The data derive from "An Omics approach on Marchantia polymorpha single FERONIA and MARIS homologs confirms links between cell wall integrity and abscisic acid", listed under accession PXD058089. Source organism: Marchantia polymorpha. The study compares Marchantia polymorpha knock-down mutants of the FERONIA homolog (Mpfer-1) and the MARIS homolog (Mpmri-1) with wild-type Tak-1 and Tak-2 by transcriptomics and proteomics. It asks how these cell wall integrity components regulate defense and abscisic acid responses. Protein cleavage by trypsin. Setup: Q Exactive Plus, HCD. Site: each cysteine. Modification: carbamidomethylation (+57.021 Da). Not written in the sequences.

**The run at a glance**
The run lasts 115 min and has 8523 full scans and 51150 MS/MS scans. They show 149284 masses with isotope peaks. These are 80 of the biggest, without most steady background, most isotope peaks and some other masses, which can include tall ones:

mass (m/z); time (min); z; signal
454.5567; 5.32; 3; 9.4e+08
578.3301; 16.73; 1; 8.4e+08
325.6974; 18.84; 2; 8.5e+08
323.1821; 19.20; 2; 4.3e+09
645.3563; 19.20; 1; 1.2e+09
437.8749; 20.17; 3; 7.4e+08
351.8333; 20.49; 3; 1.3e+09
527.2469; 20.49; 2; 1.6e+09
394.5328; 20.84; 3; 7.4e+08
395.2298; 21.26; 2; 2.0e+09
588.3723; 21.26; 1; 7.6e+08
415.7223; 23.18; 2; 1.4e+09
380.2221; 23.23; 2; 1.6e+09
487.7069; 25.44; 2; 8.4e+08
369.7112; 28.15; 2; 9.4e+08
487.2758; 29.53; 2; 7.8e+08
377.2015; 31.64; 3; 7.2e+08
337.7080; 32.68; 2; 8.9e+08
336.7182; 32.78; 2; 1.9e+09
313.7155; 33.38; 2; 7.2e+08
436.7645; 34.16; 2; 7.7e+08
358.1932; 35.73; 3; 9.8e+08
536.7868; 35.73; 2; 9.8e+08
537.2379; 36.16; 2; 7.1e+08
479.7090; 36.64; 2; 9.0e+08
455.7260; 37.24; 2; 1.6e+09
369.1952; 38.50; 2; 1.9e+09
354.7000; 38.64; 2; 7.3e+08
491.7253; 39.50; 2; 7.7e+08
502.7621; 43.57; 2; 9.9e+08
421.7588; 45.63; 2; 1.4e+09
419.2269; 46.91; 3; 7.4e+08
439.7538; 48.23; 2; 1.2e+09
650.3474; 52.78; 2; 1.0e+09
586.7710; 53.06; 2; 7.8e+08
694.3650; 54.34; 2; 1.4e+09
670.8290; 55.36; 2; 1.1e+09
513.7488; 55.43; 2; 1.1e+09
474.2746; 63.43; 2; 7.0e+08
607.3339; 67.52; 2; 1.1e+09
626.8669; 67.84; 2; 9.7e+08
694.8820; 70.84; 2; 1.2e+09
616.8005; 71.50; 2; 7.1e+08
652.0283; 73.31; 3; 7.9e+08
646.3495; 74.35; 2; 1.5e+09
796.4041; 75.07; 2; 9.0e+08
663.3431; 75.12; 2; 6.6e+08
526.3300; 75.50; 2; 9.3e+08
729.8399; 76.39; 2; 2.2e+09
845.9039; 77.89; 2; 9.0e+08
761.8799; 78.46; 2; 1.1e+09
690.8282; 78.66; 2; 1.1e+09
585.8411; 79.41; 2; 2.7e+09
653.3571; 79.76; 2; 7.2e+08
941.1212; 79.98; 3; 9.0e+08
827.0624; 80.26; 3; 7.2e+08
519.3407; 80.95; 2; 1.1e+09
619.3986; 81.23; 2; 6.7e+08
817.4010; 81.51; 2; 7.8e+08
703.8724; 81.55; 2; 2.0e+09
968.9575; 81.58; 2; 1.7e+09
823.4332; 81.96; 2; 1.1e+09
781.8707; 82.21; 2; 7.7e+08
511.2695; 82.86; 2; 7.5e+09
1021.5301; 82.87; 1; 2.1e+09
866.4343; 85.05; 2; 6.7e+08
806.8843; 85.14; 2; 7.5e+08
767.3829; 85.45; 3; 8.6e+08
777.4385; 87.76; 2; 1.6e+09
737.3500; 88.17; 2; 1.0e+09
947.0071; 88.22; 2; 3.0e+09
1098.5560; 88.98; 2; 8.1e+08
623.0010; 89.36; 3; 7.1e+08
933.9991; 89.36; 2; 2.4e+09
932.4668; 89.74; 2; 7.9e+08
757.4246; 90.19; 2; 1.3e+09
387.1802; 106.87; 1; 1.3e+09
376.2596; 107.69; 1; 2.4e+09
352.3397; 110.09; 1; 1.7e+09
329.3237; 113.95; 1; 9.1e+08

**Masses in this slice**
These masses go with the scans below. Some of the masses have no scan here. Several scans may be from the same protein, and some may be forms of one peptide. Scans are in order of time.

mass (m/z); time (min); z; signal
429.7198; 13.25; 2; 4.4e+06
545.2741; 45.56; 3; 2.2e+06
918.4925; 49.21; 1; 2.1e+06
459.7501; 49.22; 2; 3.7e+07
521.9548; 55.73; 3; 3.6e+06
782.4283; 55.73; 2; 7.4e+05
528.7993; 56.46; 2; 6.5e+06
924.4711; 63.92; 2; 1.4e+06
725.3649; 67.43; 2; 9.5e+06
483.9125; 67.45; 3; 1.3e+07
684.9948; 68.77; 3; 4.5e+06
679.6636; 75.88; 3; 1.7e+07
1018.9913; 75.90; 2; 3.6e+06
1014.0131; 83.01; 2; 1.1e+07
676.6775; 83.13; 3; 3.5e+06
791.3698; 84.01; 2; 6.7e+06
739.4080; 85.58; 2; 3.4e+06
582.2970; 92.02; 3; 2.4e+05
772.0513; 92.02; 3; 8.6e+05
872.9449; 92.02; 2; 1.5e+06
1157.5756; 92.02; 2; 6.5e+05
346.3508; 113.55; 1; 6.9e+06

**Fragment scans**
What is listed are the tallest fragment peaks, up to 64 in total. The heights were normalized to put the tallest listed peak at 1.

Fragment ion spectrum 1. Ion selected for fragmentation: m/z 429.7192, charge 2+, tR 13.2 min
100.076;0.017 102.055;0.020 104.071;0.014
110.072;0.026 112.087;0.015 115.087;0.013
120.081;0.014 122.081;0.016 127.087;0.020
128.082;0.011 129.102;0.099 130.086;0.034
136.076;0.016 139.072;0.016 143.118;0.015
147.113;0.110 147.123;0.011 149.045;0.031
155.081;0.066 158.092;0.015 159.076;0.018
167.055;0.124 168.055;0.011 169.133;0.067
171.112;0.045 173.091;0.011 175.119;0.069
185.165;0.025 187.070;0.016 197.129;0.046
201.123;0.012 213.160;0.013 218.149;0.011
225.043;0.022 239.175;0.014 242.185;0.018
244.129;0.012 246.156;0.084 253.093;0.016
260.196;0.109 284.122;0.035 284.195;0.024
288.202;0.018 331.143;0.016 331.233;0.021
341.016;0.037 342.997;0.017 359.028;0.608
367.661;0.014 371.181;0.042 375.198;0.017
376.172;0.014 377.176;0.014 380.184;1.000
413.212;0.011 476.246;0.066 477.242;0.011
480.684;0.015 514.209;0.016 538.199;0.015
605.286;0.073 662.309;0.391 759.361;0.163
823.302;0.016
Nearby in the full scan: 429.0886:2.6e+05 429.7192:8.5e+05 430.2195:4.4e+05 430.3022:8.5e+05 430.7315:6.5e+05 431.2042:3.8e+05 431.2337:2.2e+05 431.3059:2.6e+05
Candidate sequences:
- VPGETEAR - 99%
From: Calponin-homology (CH) domain-containing protein (AXG93_1154s1670, A0A176WTV7)
Labelled peaks:
102.055	imm E
112.087	imm R-NH3
127.087	PG-CO internal
155.081	PG internal
158.092	y1-NH3+
159.076	GE-CO internal
169.133	a2+
175.119	y1+
187.070	GE internal
197.129	b2+
246.156	y2+
284.122	PGE internal
371.181	y7-H2O++
375.198	y3+
380.184	y7++
476.246	y4+
514.209	PGETE internal
605.286	y5+
662.309	y6+
759.361	y7+

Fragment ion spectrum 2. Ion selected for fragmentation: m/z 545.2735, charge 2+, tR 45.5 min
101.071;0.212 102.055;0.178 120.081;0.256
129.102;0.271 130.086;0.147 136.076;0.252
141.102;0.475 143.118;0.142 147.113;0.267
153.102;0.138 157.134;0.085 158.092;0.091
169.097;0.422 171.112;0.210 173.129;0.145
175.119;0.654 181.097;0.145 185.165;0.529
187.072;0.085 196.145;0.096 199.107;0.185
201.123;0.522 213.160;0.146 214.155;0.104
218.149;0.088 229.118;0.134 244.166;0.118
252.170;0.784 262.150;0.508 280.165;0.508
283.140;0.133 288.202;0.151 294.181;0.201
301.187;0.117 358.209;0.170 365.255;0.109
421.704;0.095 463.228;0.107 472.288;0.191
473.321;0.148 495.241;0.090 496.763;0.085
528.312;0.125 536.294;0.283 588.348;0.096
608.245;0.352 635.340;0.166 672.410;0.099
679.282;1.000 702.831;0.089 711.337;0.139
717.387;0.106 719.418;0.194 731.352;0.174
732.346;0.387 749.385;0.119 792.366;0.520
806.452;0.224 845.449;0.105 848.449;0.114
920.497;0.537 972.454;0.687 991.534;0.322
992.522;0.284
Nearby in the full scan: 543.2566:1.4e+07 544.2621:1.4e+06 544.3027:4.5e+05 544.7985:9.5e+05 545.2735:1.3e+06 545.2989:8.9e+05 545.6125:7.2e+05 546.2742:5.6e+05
Candidate sequences: not identified

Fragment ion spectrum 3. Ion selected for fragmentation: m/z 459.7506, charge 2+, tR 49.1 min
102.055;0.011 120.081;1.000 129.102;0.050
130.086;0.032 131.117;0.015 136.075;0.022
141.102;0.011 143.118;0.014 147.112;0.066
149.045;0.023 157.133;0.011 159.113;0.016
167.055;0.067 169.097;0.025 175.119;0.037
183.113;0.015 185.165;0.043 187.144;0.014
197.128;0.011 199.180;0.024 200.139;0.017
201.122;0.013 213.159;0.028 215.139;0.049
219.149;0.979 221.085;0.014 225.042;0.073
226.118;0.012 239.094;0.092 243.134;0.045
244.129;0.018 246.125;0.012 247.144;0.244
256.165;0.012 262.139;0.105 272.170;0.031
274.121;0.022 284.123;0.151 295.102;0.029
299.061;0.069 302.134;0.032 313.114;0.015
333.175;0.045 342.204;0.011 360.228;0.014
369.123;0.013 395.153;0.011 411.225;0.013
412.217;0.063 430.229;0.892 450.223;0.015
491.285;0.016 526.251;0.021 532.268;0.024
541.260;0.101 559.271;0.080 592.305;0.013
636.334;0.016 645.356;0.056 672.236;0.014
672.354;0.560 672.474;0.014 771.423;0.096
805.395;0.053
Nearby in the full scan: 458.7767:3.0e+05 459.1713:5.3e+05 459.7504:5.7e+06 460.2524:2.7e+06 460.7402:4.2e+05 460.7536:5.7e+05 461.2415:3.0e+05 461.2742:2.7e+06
Candidate sequences:
- FVLEPADK - 99%
From: Calponin-homology (CH) domain-containing protein (AXG93_1154s1670, A0A176WTV7)
Labelled peaks:
102.055	imm E
120.081	imm F
129.102	y1-H2O+
130.086	y1-NH3+
141.102	PA-CO internal
147.112	y1+
169.097	PA internal
185.165	VL-CO internal
213.159	VL internal
215.139	LE-CO internal
219.149	a2+
243.134	LE internal
244.129	y2-H2O+
247.144	b2+
262.139	y2+
284.123	PAD internal
333.175	y3+
342.204	VLE internal
360.228	b3+
411.225	LEPA internal
412.217	y4-H2O+
430.229	y4+
541.260	y5-H2O+
559.271	y5+
672.354	y6+
771.423	y7+

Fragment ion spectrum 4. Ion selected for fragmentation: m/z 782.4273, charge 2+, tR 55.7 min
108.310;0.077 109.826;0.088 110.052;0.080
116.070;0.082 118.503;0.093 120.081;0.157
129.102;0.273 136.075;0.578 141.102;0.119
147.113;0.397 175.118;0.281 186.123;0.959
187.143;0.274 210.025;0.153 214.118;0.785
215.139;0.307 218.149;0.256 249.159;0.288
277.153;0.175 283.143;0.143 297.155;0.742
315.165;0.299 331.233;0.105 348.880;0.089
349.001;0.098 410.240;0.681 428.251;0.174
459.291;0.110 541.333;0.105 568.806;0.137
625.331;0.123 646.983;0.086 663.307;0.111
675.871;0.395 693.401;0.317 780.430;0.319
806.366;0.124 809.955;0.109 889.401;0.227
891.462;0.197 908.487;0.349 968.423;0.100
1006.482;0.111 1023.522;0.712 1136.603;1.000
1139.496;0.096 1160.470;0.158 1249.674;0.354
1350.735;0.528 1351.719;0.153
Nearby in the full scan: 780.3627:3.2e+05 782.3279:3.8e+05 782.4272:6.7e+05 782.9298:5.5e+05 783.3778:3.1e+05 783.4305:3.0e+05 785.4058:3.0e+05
Candidate sequences:
- NVTILDQSPHQLAK - 99%
From: MPBQ/MBSQ family SAM-binding methyltransferase profile domain-containing protein (AXG93_2852s1000, A0A176WL72)
Labelled peaks:
129.102	y1-H2O+
147.113	y1+
186.123	a2+
187.143	TI-CO internal
214.118	b2+
215.139	TI internal
218.149	y2+
297.155	b3-H2O+
315.165	b3+
331.233	y3+
410.240	b4-H2O+
428.251	b4+
459.291	y4+
541.333	b5+
568.806	y10++
675.871	y12++
693.401	y6+
780.430	y7+
891.462	y8-NH3+
908.487	y8+
1023.522	y9+
1136.603	y10+
1350.735	y12+

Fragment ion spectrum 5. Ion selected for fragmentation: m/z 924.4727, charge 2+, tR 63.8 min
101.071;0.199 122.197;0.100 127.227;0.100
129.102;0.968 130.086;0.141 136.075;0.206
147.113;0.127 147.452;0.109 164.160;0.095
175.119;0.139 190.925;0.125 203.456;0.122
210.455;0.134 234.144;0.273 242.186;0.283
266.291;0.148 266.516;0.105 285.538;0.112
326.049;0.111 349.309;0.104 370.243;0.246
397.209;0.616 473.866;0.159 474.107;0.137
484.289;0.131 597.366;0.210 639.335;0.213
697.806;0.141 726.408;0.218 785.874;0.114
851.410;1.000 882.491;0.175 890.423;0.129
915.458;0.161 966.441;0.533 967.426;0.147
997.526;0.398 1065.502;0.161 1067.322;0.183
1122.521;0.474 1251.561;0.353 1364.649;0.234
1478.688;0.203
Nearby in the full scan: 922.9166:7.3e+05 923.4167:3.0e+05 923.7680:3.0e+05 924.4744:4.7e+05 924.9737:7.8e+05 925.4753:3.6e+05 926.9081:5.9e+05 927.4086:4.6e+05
Candidate sequences:
- LKQNLEGVDPDEIYSK - 99%
From: Calponin-homology (CH) domain-containing protein (AXG93_1154s1670, A0A176WTV7)
Labelled peaks:
101.071	imm Q
129.102	y1-H2O+
130.086	y1-NH3+
136.075	imm Y
147.113	y1+
234.144	y2+
242.186	b2+
370.243	b3+
397.209	y3+
484.289	b4+
597.366	b5+
639.335	y5+
726.408	b6+
851.410	y7+
882.491	b8+
915.458	prec-H2O++
966.441	y8+
997.526	b9+
1065.502	y9+
1122.521	y10+
1251.561	y11+
1364.649	y12+
1478.688	y13+

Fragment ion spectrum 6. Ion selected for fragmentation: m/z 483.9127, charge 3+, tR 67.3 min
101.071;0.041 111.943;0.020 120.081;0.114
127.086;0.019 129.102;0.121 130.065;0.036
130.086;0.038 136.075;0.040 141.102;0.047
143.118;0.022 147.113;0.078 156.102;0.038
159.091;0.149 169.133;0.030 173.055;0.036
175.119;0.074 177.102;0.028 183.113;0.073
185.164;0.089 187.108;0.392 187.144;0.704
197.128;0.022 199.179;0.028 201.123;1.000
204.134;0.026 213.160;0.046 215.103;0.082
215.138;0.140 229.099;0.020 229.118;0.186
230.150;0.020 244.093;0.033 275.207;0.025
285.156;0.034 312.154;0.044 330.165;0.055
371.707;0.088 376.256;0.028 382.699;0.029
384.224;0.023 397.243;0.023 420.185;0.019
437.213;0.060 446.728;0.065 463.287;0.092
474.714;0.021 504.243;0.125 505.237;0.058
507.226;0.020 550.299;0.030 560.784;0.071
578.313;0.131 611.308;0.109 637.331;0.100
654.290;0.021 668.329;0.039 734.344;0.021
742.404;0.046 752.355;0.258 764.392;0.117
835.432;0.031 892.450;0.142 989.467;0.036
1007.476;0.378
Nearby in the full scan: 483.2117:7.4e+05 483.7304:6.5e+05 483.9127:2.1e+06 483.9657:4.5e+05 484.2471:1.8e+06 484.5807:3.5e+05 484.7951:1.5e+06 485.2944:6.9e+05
Candidate sequences:
- DLTIDGAWDSTKK - 99%
From: Calponin-homology (CH) domain-containing protein (AXG93_1154s1670, A0A176WTV7)
Labelled peaks:
129.102	y1-H2O+
130.086	y1-NH3+
147.113	y1+
159.091	imm W
173.055	DG internal
187.144	LT-CO internal
197.128	LT-H2O internal
201.123	a2+
215.138	LT internal
229.118	b2+
230.150	TK internal
244.093	DGA internal
275.207	y2+
312.154	b3-H2O+
330.165	b3+
376.256	y3+
382.699	y6++
446.728	y8++
463.287	y4+
504.243	y9++
560.784	y10++
578.313	y5+
611.308	y11++
668.329	b7-H2O+
764.392	y6+
835.432	y7+
892.450	y8+
989.467	y9-H2O+
1007.476	y9+

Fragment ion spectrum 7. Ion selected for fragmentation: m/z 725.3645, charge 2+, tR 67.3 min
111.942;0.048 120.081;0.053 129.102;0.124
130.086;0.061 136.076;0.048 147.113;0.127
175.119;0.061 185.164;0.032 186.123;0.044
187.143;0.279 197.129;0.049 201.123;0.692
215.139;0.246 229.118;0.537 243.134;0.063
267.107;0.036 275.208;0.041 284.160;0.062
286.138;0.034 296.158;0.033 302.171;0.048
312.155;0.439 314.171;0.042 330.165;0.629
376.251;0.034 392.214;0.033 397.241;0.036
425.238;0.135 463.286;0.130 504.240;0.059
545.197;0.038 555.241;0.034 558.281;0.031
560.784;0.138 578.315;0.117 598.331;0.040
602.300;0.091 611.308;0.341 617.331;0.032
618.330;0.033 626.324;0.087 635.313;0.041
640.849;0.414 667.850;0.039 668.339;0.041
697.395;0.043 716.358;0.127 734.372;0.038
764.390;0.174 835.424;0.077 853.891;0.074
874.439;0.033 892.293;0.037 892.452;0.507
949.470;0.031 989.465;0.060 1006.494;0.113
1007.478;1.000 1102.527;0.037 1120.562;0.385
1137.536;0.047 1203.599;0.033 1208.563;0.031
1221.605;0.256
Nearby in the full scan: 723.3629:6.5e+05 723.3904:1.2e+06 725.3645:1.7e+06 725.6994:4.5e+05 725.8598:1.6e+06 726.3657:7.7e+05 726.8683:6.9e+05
Same neutral mass as scan 6, in a different charge state and at about the same time. The peaks in common include scan 6's y5+, y6+, y7+, y8+, y9+, y9++, y10++ and y11++.
Candidate sequences:
- DLTIDGAWDSTKK - 99%
From: Calponin-homology (CH) domain-containing protein (AXG93_1154s1670, A0A176WTV7)
Labelled peaks:
129.102	y1-H2O+
130.086	y1-NH3+
147.113	y1+
187.143	LT-CO internal
197.129	LT-H2O internal
201.123	a2+
215.139	LT internal
229.118	b2+
275.208	y2+
286.138	IDG internal
302.171	a3+
312.155	b3-H2O+
330.165	b3+
376.251	y3+
425.238	b4-H2O+
463.286	y4+
504.240	y9++
558.281	b5+
560.784	y10++
578.315	y5+
602.300	y11-H2O++
611.308	y11++
667.850	y12++
716.358	prec-H2O++
764.390	y6+
835.424	y7+
874.439	y8-H2O+
892.452	y8+
989.465	y9-H2O+
1007.478	y9+
1120.562	y10+
1203.599	y11-H2O+
1221.605	y11+

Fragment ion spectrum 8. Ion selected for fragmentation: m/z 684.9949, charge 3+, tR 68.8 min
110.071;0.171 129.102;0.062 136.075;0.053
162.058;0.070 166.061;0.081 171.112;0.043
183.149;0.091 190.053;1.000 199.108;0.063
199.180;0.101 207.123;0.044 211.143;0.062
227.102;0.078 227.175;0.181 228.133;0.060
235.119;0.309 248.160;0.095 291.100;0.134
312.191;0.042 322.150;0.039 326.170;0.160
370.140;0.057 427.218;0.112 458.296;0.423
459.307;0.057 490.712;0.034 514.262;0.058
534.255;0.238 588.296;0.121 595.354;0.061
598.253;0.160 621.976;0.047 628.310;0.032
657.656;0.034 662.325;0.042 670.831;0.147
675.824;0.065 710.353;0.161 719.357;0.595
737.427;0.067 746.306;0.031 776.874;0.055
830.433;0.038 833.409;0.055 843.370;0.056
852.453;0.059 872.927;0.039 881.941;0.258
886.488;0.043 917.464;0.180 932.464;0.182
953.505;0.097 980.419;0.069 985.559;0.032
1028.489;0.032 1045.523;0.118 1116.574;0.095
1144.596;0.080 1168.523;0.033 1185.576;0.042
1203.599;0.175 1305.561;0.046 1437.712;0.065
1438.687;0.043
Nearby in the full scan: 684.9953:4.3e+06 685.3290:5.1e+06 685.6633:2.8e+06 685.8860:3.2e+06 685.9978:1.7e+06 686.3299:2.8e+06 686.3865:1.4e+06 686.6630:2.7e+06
Candidate sequences:
- (+42.01)-M(+15.99)TPIDPHSYTDAAHPLTK - 99%
From: Calponin-homology (CH) domain-containing protein (AXG93_1154s1670, A0A176WTV7)
Labelled peaks:
110.071	imm H
129.102	y1-H2O+
136.075	imm Y
162.058	a1+
171.112	TP-CO internal
183.149	PI-CO internal
190.053	b1+
199.108	TP internal
207.123	PH-CO internal
211.143	PI internal
227.102	b2-CH4SO+
235.119	PH internal
248.160	y2+
291.100	b2+
312.191	TPI internal
322.150	PHS internal
326.170	PID internal
370.140	b3-H2O+
427.218	TPID internal
458.296	y4+
588.296	y16+++
595.354	y5+
598.253	b5-H2O+
621.976	y17+++
662.325	y12-NH3++
670.831	y12++
710.353	y13-H2O++
719.357	y13++
737.427	y7+
776.874	y14++
833.409	y15++
852.453	y8+
872.927	y16-H2O++
881.941	y16++
932.464	y17++
953.505	y9+
1116.574	y10+
1185.576	y11-H2O+
1203.599	y11+
1437.712	y13+
Another precursor seems to contribute: LLVQSEELNVAR (2+), giving b2+ 227.175, y7+ 830.433, y8+ 917.464, y9+ 1045.523, y10+ 1144.596

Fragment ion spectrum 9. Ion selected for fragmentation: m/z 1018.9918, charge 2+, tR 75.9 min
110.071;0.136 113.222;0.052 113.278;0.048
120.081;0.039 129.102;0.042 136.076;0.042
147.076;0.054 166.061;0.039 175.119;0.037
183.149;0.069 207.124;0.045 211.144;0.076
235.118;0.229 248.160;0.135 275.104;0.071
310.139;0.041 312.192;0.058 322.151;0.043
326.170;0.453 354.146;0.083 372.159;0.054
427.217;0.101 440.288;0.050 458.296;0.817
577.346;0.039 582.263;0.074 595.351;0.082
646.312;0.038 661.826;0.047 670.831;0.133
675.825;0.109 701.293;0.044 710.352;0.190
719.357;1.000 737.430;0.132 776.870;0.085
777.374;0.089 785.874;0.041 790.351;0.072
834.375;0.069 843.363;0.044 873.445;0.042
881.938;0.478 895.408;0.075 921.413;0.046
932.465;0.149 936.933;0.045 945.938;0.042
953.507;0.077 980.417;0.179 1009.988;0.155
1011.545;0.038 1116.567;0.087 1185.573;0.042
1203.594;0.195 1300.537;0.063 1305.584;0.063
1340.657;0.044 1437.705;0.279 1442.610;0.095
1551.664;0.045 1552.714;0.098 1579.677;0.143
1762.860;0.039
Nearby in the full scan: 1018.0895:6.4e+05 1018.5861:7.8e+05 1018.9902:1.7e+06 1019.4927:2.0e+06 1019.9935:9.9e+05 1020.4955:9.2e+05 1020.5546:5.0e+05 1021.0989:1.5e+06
Against scan 8, this peptide measures about 15.99 Da lighter. Shared peaks include scan 8's y10+, y11+, y12++, y13+, y13++, y14++, y16++ and y17++. Moved by the same mass: that scan's b2+ to 275.104.
Candidate sequences:
- (+42.01)-MTPIDPHSYTDAAHPLTK - 99%
From: Calponin-homology (CH) domain-containing protein (AXG93_1154s1670, A0A176WTV7)
Labelled peaks:
110.071	imm H
129.102	y1-H2O+
136.076	imm Y
183.149	PI-CO internal
207.124	PH-CO internal
211.144	PI internal
235.118	PH internal
248.160	y2+
275.104	b2+
312.192	TPI internal
322.151	PHS internal
326.170	PID internal
354.146	b3-H2O+
372.159	b3+
427.217	TPID internal
440.288	y4-H2O+
458.296	y4+
577.346	y5-H2O+
582.263	b5-H2O+
595.351	y5+
661.826	y12-H2O++
670.831	y12++
710.352	y13-H2O++
719.357	y13++
737.430	y7+
776.870	y14++
777.374	y14++ 13C
790.351	b14++
834.375	b7+
881.938	y16++
895.408	b16++
921.413	b8+
932.465	y17++
936.933	b17-H2O++
945.938	b17++
953.507	y9+
1009.988	prec-H2O++
1116.567	y10+
1185.573	y11-H2O+
1203.594	y11+
1300.537	b11+
1340.657	y12+
1437.705	y13+
1442.610	b13+
1552.714	y14+
1579.677	b14+
1762.860	y16+

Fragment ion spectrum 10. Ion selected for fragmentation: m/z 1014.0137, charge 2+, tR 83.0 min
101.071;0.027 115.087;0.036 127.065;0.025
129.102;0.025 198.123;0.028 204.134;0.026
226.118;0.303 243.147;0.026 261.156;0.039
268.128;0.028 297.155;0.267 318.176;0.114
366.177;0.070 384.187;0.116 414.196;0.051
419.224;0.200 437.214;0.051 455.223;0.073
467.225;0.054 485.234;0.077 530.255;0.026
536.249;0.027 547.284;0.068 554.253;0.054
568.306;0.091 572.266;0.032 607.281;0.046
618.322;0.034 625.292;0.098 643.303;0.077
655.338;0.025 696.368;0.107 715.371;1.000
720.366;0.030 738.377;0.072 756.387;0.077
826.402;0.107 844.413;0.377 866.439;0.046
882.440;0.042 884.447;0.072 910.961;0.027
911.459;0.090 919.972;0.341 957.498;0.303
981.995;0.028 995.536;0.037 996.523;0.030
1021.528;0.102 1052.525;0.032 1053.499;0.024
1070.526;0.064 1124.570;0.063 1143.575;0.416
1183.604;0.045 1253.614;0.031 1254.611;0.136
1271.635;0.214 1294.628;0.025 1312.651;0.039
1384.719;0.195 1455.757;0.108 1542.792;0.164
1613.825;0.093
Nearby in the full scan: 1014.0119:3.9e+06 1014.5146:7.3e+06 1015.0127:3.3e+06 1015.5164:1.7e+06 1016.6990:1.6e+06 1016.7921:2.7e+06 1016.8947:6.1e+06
Candidate sequences:
- TSPQASALQWLEPAQTGGGK - 99%
From: Calponin-homology (CH) domain-containing protein (AXG93_1154s1670, A0A176WTV7)
Labelled peaks:
101.071	imm Q
129.102	y1-H2O+
198.123	PQ-CO internal
204.134	y2+
226.118	PQ internal
261.156	y3+
268.128	b3-H2O+
297.155	PQA internal
318.176	y4+
384.187	SPQA internal
414.196	b4+
419.224	y5+
455.223	PQASA internal
467.225	b5-H2O+
485.234	b5+
530.255	y6-NH3+
547.284	y6+
554.253	b6-H2O+
568.306	PQASAL internal
572.266	b6+
618.322	y7+
625.292	b7-H2O+
643.303	b7+
715.371	y8+
738.377	b8-H2O+
756.387	b8+
826.402	y9-H2O+
844.413	y9+
866.439	b9-H2O+
884.447	b9+
910.961	y18-H2O++
911.459	y18-NH3++
919.972	y18++
957.498	y10+
1053.499	b10-NH3+
1070.526	b10+
1143.575	y11+
1183.604	b11+
1253.614	y12-H2O+
1254.611	y12-NH3+
1271.635	y12+
1312.651	b12+
1384.719	y13+
1455.757	y14+
1542.792	y15+
1613.825	y16+

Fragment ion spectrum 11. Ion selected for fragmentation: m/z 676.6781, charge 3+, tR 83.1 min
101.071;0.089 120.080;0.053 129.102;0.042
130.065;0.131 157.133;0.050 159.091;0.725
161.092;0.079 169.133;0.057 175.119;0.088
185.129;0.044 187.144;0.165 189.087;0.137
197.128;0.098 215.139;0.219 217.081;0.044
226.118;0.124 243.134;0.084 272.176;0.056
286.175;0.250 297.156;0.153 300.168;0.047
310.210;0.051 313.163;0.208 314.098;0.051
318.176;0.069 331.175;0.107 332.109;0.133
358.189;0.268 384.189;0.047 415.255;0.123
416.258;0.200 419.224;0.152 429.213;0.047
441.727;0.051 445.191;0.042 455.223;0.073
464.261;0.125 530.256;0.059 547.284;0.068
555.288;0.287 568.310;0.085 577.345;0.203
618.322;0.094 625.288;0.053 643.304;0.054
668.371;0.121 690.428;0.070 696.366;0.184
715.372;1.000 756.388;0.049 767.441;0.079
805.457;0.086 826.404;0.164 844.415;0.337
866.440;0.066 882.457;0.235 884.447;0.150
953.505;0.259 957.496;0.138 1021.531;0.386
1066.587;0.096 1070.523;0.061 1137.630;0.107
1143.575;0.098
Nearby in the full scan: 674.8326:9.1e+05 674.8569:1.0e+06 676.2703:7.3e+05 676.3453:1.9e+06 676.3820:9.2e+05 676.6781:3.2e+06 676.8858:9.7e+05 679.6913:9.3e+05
Candidate sequences:
- TSPQASALQWLEPAQTGGGK at M+1 - 99%
From: Calponin-homology (CH) domain-containing protein (AXG93_1154s1670, A0A176WTV7)
Labelled peaks:
101.071	imm Q
129.102	y1-H2O+
157.133	AL-CO internal
159.091	imm W
161.092	a2+
185.129	AL internal
189.087	b2+
215.139	LE-CO internal
226.118	PQ internal
243.134	LE internal
297.156	PQA internal
300.168	y4-H2O+
318.176	y4+
358.189	y8++
384.189	SPQA internal
419.224	y5+
429.213	WLE internal
455.223	PQASA internal
530.256	y6-NH3+
547.284	y6+
568.310	PQASAL internal
618.322	y7+
625.288	b7-H2O+
643.304	b7+
715.372	y8+
756.388	b8+
826.404	y9-H2O+
844.415	y9+
866.440	b9-H2O+
884.447	b9+
957.496	y10+
1070.523	b10+
1143.575	y11+

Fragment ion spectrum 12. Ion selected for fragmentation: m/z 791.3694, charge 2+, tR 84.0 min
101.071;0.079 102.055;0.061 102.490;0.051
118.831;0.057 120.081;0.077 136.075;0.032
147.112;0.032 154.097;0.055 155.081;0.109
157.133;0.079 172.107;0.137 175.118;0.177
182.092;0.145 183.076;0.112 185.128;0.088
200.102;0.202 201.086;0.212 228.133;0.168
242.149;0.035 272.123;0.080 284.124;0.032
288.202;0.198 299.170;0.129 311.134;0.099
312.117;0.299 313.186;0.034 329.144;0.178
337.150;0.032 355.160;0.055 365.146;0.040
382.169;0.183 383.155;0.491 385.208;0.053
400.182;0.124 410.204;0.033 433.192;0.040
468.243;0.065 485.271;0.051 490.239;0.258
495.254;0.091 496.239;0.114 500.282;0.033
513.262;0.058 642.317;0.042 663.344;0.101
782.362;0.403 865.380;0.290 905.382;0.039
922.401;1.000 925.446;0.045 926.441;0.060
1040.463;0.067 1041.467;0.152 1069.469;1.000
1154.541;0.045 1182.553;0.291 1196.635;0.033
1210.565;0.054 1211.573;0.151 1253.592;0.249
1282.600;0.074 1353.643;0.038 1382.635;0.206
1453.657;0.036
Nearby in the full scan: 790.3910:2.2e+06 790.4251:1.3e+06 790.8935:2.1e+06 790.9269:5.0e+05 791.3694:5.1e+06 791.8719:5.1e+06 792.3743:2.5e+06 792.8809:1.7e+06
Candidate sequences:
- QAEALFGPYDWER - 99%
From: Calponin-homology (CH) domain-containing protein (AXG93_1154s1670, A0A176WTV7)
Labelled peaks:
101.071	a1+
102.055	imm E
120.081	imm F
136.075	imm Y
155.081	GP internal
157.133	AL-CO internal
172.107	a2+
175.118	y1+
182.092	b2-H2O+
183.076	b2-NH3+
185.128	AL internal
200.102	b2+
201.086	AE internal
272.123	AEA internal
311.134	b3-H2O+
312.117	b3-NH3+
329.144	b3+
382.169	b4-H2O+
383.155	b4-NH3+
385.208	AEAL internal
400.182	b4+
433.192	y6++
485.271	a5+
490.239	y3+
495.254	b5-H2O+
496.239	b5-NH3+
513.262	b5+
642.317	b6-H2O+
782.362	prec-H2O++
865.380	y6+
905.382	y7-NH3+
922.401	y7+
1069.469	y8+
1182.553	y9+
1253.592	y10+
1382.635	y11+
1453.657	y12+
Another precursor seems to contribute: LNAAGIDFDYPDIR (2+), giving b2+ 228.133, y2+ 288.202, b3+ 299.170, y4+ 500.282, y5+ 663.344, y8+ 1040.463, y10+ 1210.565

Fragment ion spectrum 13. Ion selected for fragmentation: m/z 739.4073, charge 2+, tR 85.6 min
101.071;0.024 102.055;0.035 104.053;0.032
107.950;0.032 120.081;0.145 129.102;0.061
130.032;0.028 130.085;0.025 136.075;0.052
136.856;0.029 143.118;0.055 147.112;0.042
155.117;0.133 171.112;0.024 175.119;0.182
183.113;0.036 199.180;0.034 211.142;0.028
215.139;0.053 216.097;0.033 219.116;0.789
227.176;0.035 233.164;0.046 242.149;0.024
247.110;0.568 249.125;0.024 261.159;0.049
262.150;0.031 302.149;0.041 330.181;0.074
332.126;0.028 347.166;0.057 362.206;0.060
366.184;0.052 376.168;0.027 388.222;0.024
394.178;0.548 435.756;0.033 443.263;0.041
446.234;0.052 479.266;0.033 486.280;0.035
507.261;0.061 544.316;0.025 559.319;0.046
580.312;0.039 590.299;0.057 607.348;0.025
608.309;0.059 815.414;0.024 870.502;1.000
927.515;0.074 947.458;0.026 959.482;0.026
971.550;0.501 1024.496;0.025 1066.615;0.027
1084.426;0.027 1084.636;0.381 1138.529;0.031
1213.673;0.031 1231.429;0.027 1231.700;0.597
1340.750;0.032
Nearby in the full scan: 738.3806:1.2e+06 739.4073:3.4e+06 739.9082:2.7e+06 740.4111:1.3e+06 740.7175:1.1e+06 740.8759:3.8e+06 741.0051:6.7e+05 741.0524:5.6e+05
Candidate sequences:
- M(+15.99)VFLTPTIIVGDR - 99%
From: Calponin-homology (CH) domain-containing protein (AXG93_1154s1670, A0A176WTV7)
Labelled peaks:
104.053	imm M
120.081	imm F
175.119	y1+
183.113	b2-CH4SO+
199.180	II-CO internal
215.139	LT internal
219.116	a2+
227.176	II internal
233.164	FL-CO internal
247.110	b2+
261.159	FL internal
330.181	b3-CH4SO+
347.166	y3+
362.206	FLT internal
366.184	a3+
376.168	b3-H2O+
394.178	b3+
435.756	y8++
443.263	b4-CH4SO+
446.234	y4+
479.266	a4+
486.280	y9++
507.261	b4+
559.319	y5+
580.312	a5+
590.299	b5-H2O+
607.348	y11-H2O++
608.309	b5+
870.502	y8+
971.550	y9+
1066.615	y10-H2O+
1084.636	y10+
1231.700	y11+

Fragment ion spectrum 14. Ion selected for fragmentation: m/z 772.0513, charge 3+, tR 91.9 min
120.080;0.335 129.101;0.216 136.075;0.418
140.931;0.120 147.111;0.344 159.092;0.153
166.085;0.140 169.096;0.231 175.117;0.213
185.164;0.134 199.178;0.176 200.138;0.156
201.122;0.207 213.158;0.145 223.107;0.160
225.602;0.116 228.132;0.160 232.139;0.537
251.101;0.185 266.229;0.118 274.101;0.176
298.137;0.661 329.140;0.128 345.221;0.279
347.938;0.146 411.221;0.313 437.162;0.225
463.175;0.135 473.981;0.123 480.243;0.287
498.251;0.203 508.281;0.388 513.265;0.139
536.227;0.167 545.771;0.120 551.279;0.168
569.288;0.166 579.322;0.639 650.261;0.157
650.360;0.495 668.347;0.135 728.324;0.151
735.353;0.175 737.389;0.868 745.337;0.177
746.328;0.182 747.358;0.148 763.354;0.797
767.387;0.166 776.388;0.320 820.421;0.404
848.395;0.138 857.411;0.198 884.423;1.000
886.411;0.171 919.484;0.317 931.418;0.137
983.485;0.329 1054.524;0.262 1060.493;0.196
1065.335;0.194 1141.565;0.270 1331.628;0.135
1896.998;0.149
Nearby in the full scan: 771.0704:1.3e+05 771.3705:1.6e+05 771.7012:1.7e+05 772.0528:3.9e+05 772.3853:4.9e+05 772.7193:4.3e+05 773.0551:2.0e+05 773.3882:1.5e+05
Candidate sequences:
- YSADVNIPAELSAVM(+15.99)SAAYIGR - 99%
From: Calponin-homology (CH) domain-containing protein (AXG93_1154s1670, A0A176WTV7)
Labelled peaks:
136.075	imm Y
169.096	PA internal
175.117	y1+
200.138	NI-CO internal
201.122	LS internal
223.107	a2+
228.132	NI internal
232.139	y2+
251.101	b2+
274.101	SAD internal
298.137	PAE internal
329.140	DVN internal
345.221	y3+
411.221	IPAE internal
437.162	b4+
498.251	PAELS internal
508.281	y4+
536.227	b5+
569.288	PAELSA internal
579.322	y5+
650.360	y6+
737.389	y7+
745.337	b7-H2O+
746.328	b7-NH3+
763.354	b7+
767.387	y15-H2O++
776.388	y15++
820.421	y8-CH4SO+
884.423	y8+
983.485	y9+
1054.524	y10+
1060.493	b10+
1141.565	y11+
1331.628	b13+

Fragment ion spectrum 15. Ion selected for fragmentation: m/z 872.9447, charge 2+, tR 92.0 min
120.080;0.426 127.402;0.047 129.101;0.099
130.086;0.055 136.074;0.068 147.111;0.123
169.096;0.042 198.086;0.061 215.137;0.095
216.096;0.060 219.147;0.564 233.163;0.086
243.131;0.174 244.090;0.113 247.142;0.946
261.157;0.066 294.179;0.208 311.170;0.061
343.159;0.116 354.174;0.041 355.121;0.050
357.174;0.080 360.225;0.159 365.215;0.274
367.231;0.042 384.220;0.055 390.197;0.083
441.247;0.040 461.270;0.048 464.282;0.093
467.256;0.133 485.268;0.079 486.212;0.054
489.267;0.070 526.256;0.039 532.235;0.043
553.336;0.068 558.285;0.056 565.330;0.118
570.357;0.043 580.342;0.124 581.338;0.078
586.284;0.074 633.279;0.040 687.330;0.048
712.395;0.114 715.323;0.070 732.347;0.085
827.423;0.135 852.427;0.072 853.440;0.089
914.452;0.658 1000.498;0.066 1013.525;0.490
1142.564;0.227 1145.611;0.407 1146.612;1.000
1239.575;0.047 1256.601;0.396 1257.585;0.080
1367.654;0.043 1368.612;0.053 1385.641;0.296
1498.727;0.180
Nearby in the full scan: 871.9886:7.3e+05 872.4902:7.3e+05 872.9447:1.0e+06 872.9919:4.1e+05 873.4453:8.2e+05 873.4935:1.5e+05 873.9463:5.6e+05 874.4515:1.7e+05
Candidate sequences:
- VFLENEVSDFTVAFK - 99%
From: Calponin-homology (CH) domain-containing protein (AXG93_1154s1670, A0A176WTV7)
Labelled peaks:
120.080	imm F
129.101	y1-H2O+
130.086	y1-NH3+
147.111	y1+
215.137	LE-CO internal
216.096	EN-CO internal
219.147	a2+
233.163	FL-CO internal
243.131	LE internal
244.090	EN internal
247.142	b2+
261.157	FL internal
294.179	y2+
343.159	NEV internal
357.174	LEN internal
360.225	b3+
365.215	y3+
390.197	FLE internal
461.270	a4+
464.282	y4+
486.212	LENE internal
489.267	b4+
565.330	y5+
586.284	b5-NH3+
712.395	y6+
715.323	b6-NH3+
732.347	b6+
827.423	y7+
914.452	y8+
1013.525	y9+
1142.564	y10+
1239.575	y11-NH3+
1256.601	y11+
1368.612	y12-NH3+
1385.641	y12+
1498.727	y13+

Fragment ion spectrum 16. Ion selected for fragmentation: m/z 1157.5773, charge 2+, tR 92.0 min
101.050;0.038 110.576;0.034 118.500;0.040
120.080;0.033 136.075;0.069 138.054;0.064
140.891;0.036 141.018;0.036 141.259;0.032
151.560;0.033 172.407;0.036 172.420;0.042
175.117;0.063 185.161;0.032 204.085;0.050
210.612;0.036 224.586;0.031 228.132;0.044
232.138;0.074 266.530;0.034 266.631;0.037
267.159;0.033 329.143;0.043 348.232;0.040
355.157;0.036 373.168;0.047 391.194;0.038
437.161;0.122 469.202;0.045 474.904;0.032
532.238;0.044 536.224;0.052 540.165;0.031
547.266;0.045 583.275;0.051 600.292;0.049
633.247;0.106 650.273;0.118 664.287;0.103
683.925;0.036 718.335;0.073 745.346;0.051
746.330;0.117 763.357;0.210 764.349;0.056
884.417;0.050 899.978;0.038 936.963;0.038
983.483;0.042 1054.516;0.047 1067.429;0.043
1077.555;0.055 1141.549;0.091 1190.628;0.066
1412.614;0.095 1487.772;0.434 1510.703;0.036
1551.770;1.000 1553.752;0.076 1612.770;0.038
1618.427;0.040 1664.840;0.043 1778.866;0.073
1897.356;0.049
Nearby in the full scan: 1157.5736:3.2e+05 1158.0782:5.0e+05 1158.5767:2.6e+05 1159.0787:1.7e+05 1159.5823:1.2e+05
Same neutral mass as scan 14, at another charge and at about the same time. The peaks in common include scan 14's b5+, b7+, y1+, y2+, y8+, y9+, y10+ and y11+.
Candidate sequences:
- YSADVNIPAELSAVM(+15.99)SAAYIGR - 90%
From: Calponin-homology (CH) domain-containing protein (AXG93_1154s1670, A0A176WTV7)
Labelled peaks:
136.075	imm Y
175.117	y1+
228.132	NI internal
232.138	y2+
329.143	DVN internal
373.168	SADV internal
437.161	b4+
536.224	b5+
633.247	b6-NH3+
650.273	b6+
745.346	b7-H2O+
746.330	b7-NH3+
763.357	b7+
884.417	y8+
983.483	y9+
1054.516	y10+
1077.555	y11-CH4SO+
1141.549	y11+
1487.772	y15-CH4SO+
1551.770	y15+
1664.840	y16+
1778.866	y17+

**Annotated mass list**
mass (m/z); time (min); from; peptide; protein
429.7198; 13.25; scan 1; VPGETEAR; Calponin-homology (CH) domain-containing protein (A0A176WTV7)
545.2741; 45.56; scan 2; unlabelled; -
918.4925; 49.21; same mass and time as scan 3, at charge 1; FVLEPADK; Calponin-homology (CH) domain-containing protein (A0A176WTV7)
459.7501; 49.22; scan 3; FVLEPADK; Calponin-homology (CH) domain-containing protein (A0A176WTV7)
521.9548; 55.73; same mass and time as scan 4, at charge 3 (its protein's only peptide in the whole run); NVTILDQSPHQLAK; MPBQ/MBSQ family SAM-binding methyltransferase profile domain-containing protein (A0A176WL72) (rests on one peptide)
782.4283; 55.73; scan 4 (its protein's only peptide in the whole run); NVTILDQSPHQLAK; MPBQ/MBSQ family SAM-binding methyltransferase profile domain-containing protein (A0A176WL72) (rests on one peptide)
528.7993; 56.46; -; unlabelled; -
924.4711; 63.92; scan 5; LKQNLEGVDPDEIYSK; Calponin-homology (CH) domain-containing protein (A0A176WTV7)
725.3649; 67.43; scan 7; DLTIDGAWDSTKK; Calponin-homology (CH) domain-containing protein (A0A176WTV7)
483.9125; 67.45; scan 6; DLTIDGAWDSTKK; Calponin-homology (CH) domain-containing protein (A0A176WTV7)
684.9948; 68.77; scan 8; (+42.01)-M(+15.99)TPIDPHSYTDAAHPLTK; Calponin-homology (CH) domain-containing protein (A0A176WTV7)
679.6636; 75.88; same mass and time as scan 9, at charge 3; (+42.01)-MTPIDPHSYTDAAHPLTK; Calponin-homology (CH) domain-containing protein (A0A176WTV7)
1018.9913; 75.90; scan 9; (+42.01)-MTPIDPHSYTDAAHPLTK; Calponin-homology (CH) domain-containing protein (A0A176WTV7)
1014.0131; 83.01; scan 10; TSPQASALQWLEPAQTGGGK; Calponin-homology (CH) domain-containing protein (A0A176WTV7)
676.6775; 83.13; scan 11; TSPQASALQWLEPAQTGGGK at M+1; Calponin-homology (CH) domain-containing protein (A0A176WTV7)
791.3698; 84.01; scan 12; QAEALFGPYDWER; Calponin-homology (CH) domain-containing protein (A0A176WTV7)
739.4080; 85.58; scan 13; M(+15.99)VFLTPTIIVGDR; Calponin-homology (CH) domain-containing protein (A0A176WTV7)
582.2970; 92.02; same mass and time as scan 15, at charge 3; VFLENEVSDFTVAFK; Calponin-homology (CH) domain-containing protein (A0A176WTV7)
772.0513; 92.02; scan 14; YSADVNIPAELSAVM(+15.99)SAAYIGR; Calponin-homology (CH) domain-containing protein (A0A176WTV7)
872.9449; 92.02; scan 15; VFLENEVSDFTVAFK; Calponin-homology (CH) domain-containing protein (A0A176WTV7)
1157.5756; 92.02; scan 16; YSADVNIPAELSAVM(+15.99)SAAYIGR; Calponin-homology (CH) domain-containing protein (A0A176WTV7)
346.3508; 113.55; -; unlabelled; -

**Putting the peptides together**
- Scans 1, 3, 5, 6, 7, 8, 9, 10, 11, 12, 13, 14, 15 and 16: 10 peptides of Calponin-homology (CH) domain-containing protein (AXG93_1154s1670, A0A176WTV7). These scans cover residues 888-905, 942-954, 958-965, 973-1007, 1036-1065, 1122-1134, 1154-1166 and 1244-1259 of its 1480 residues.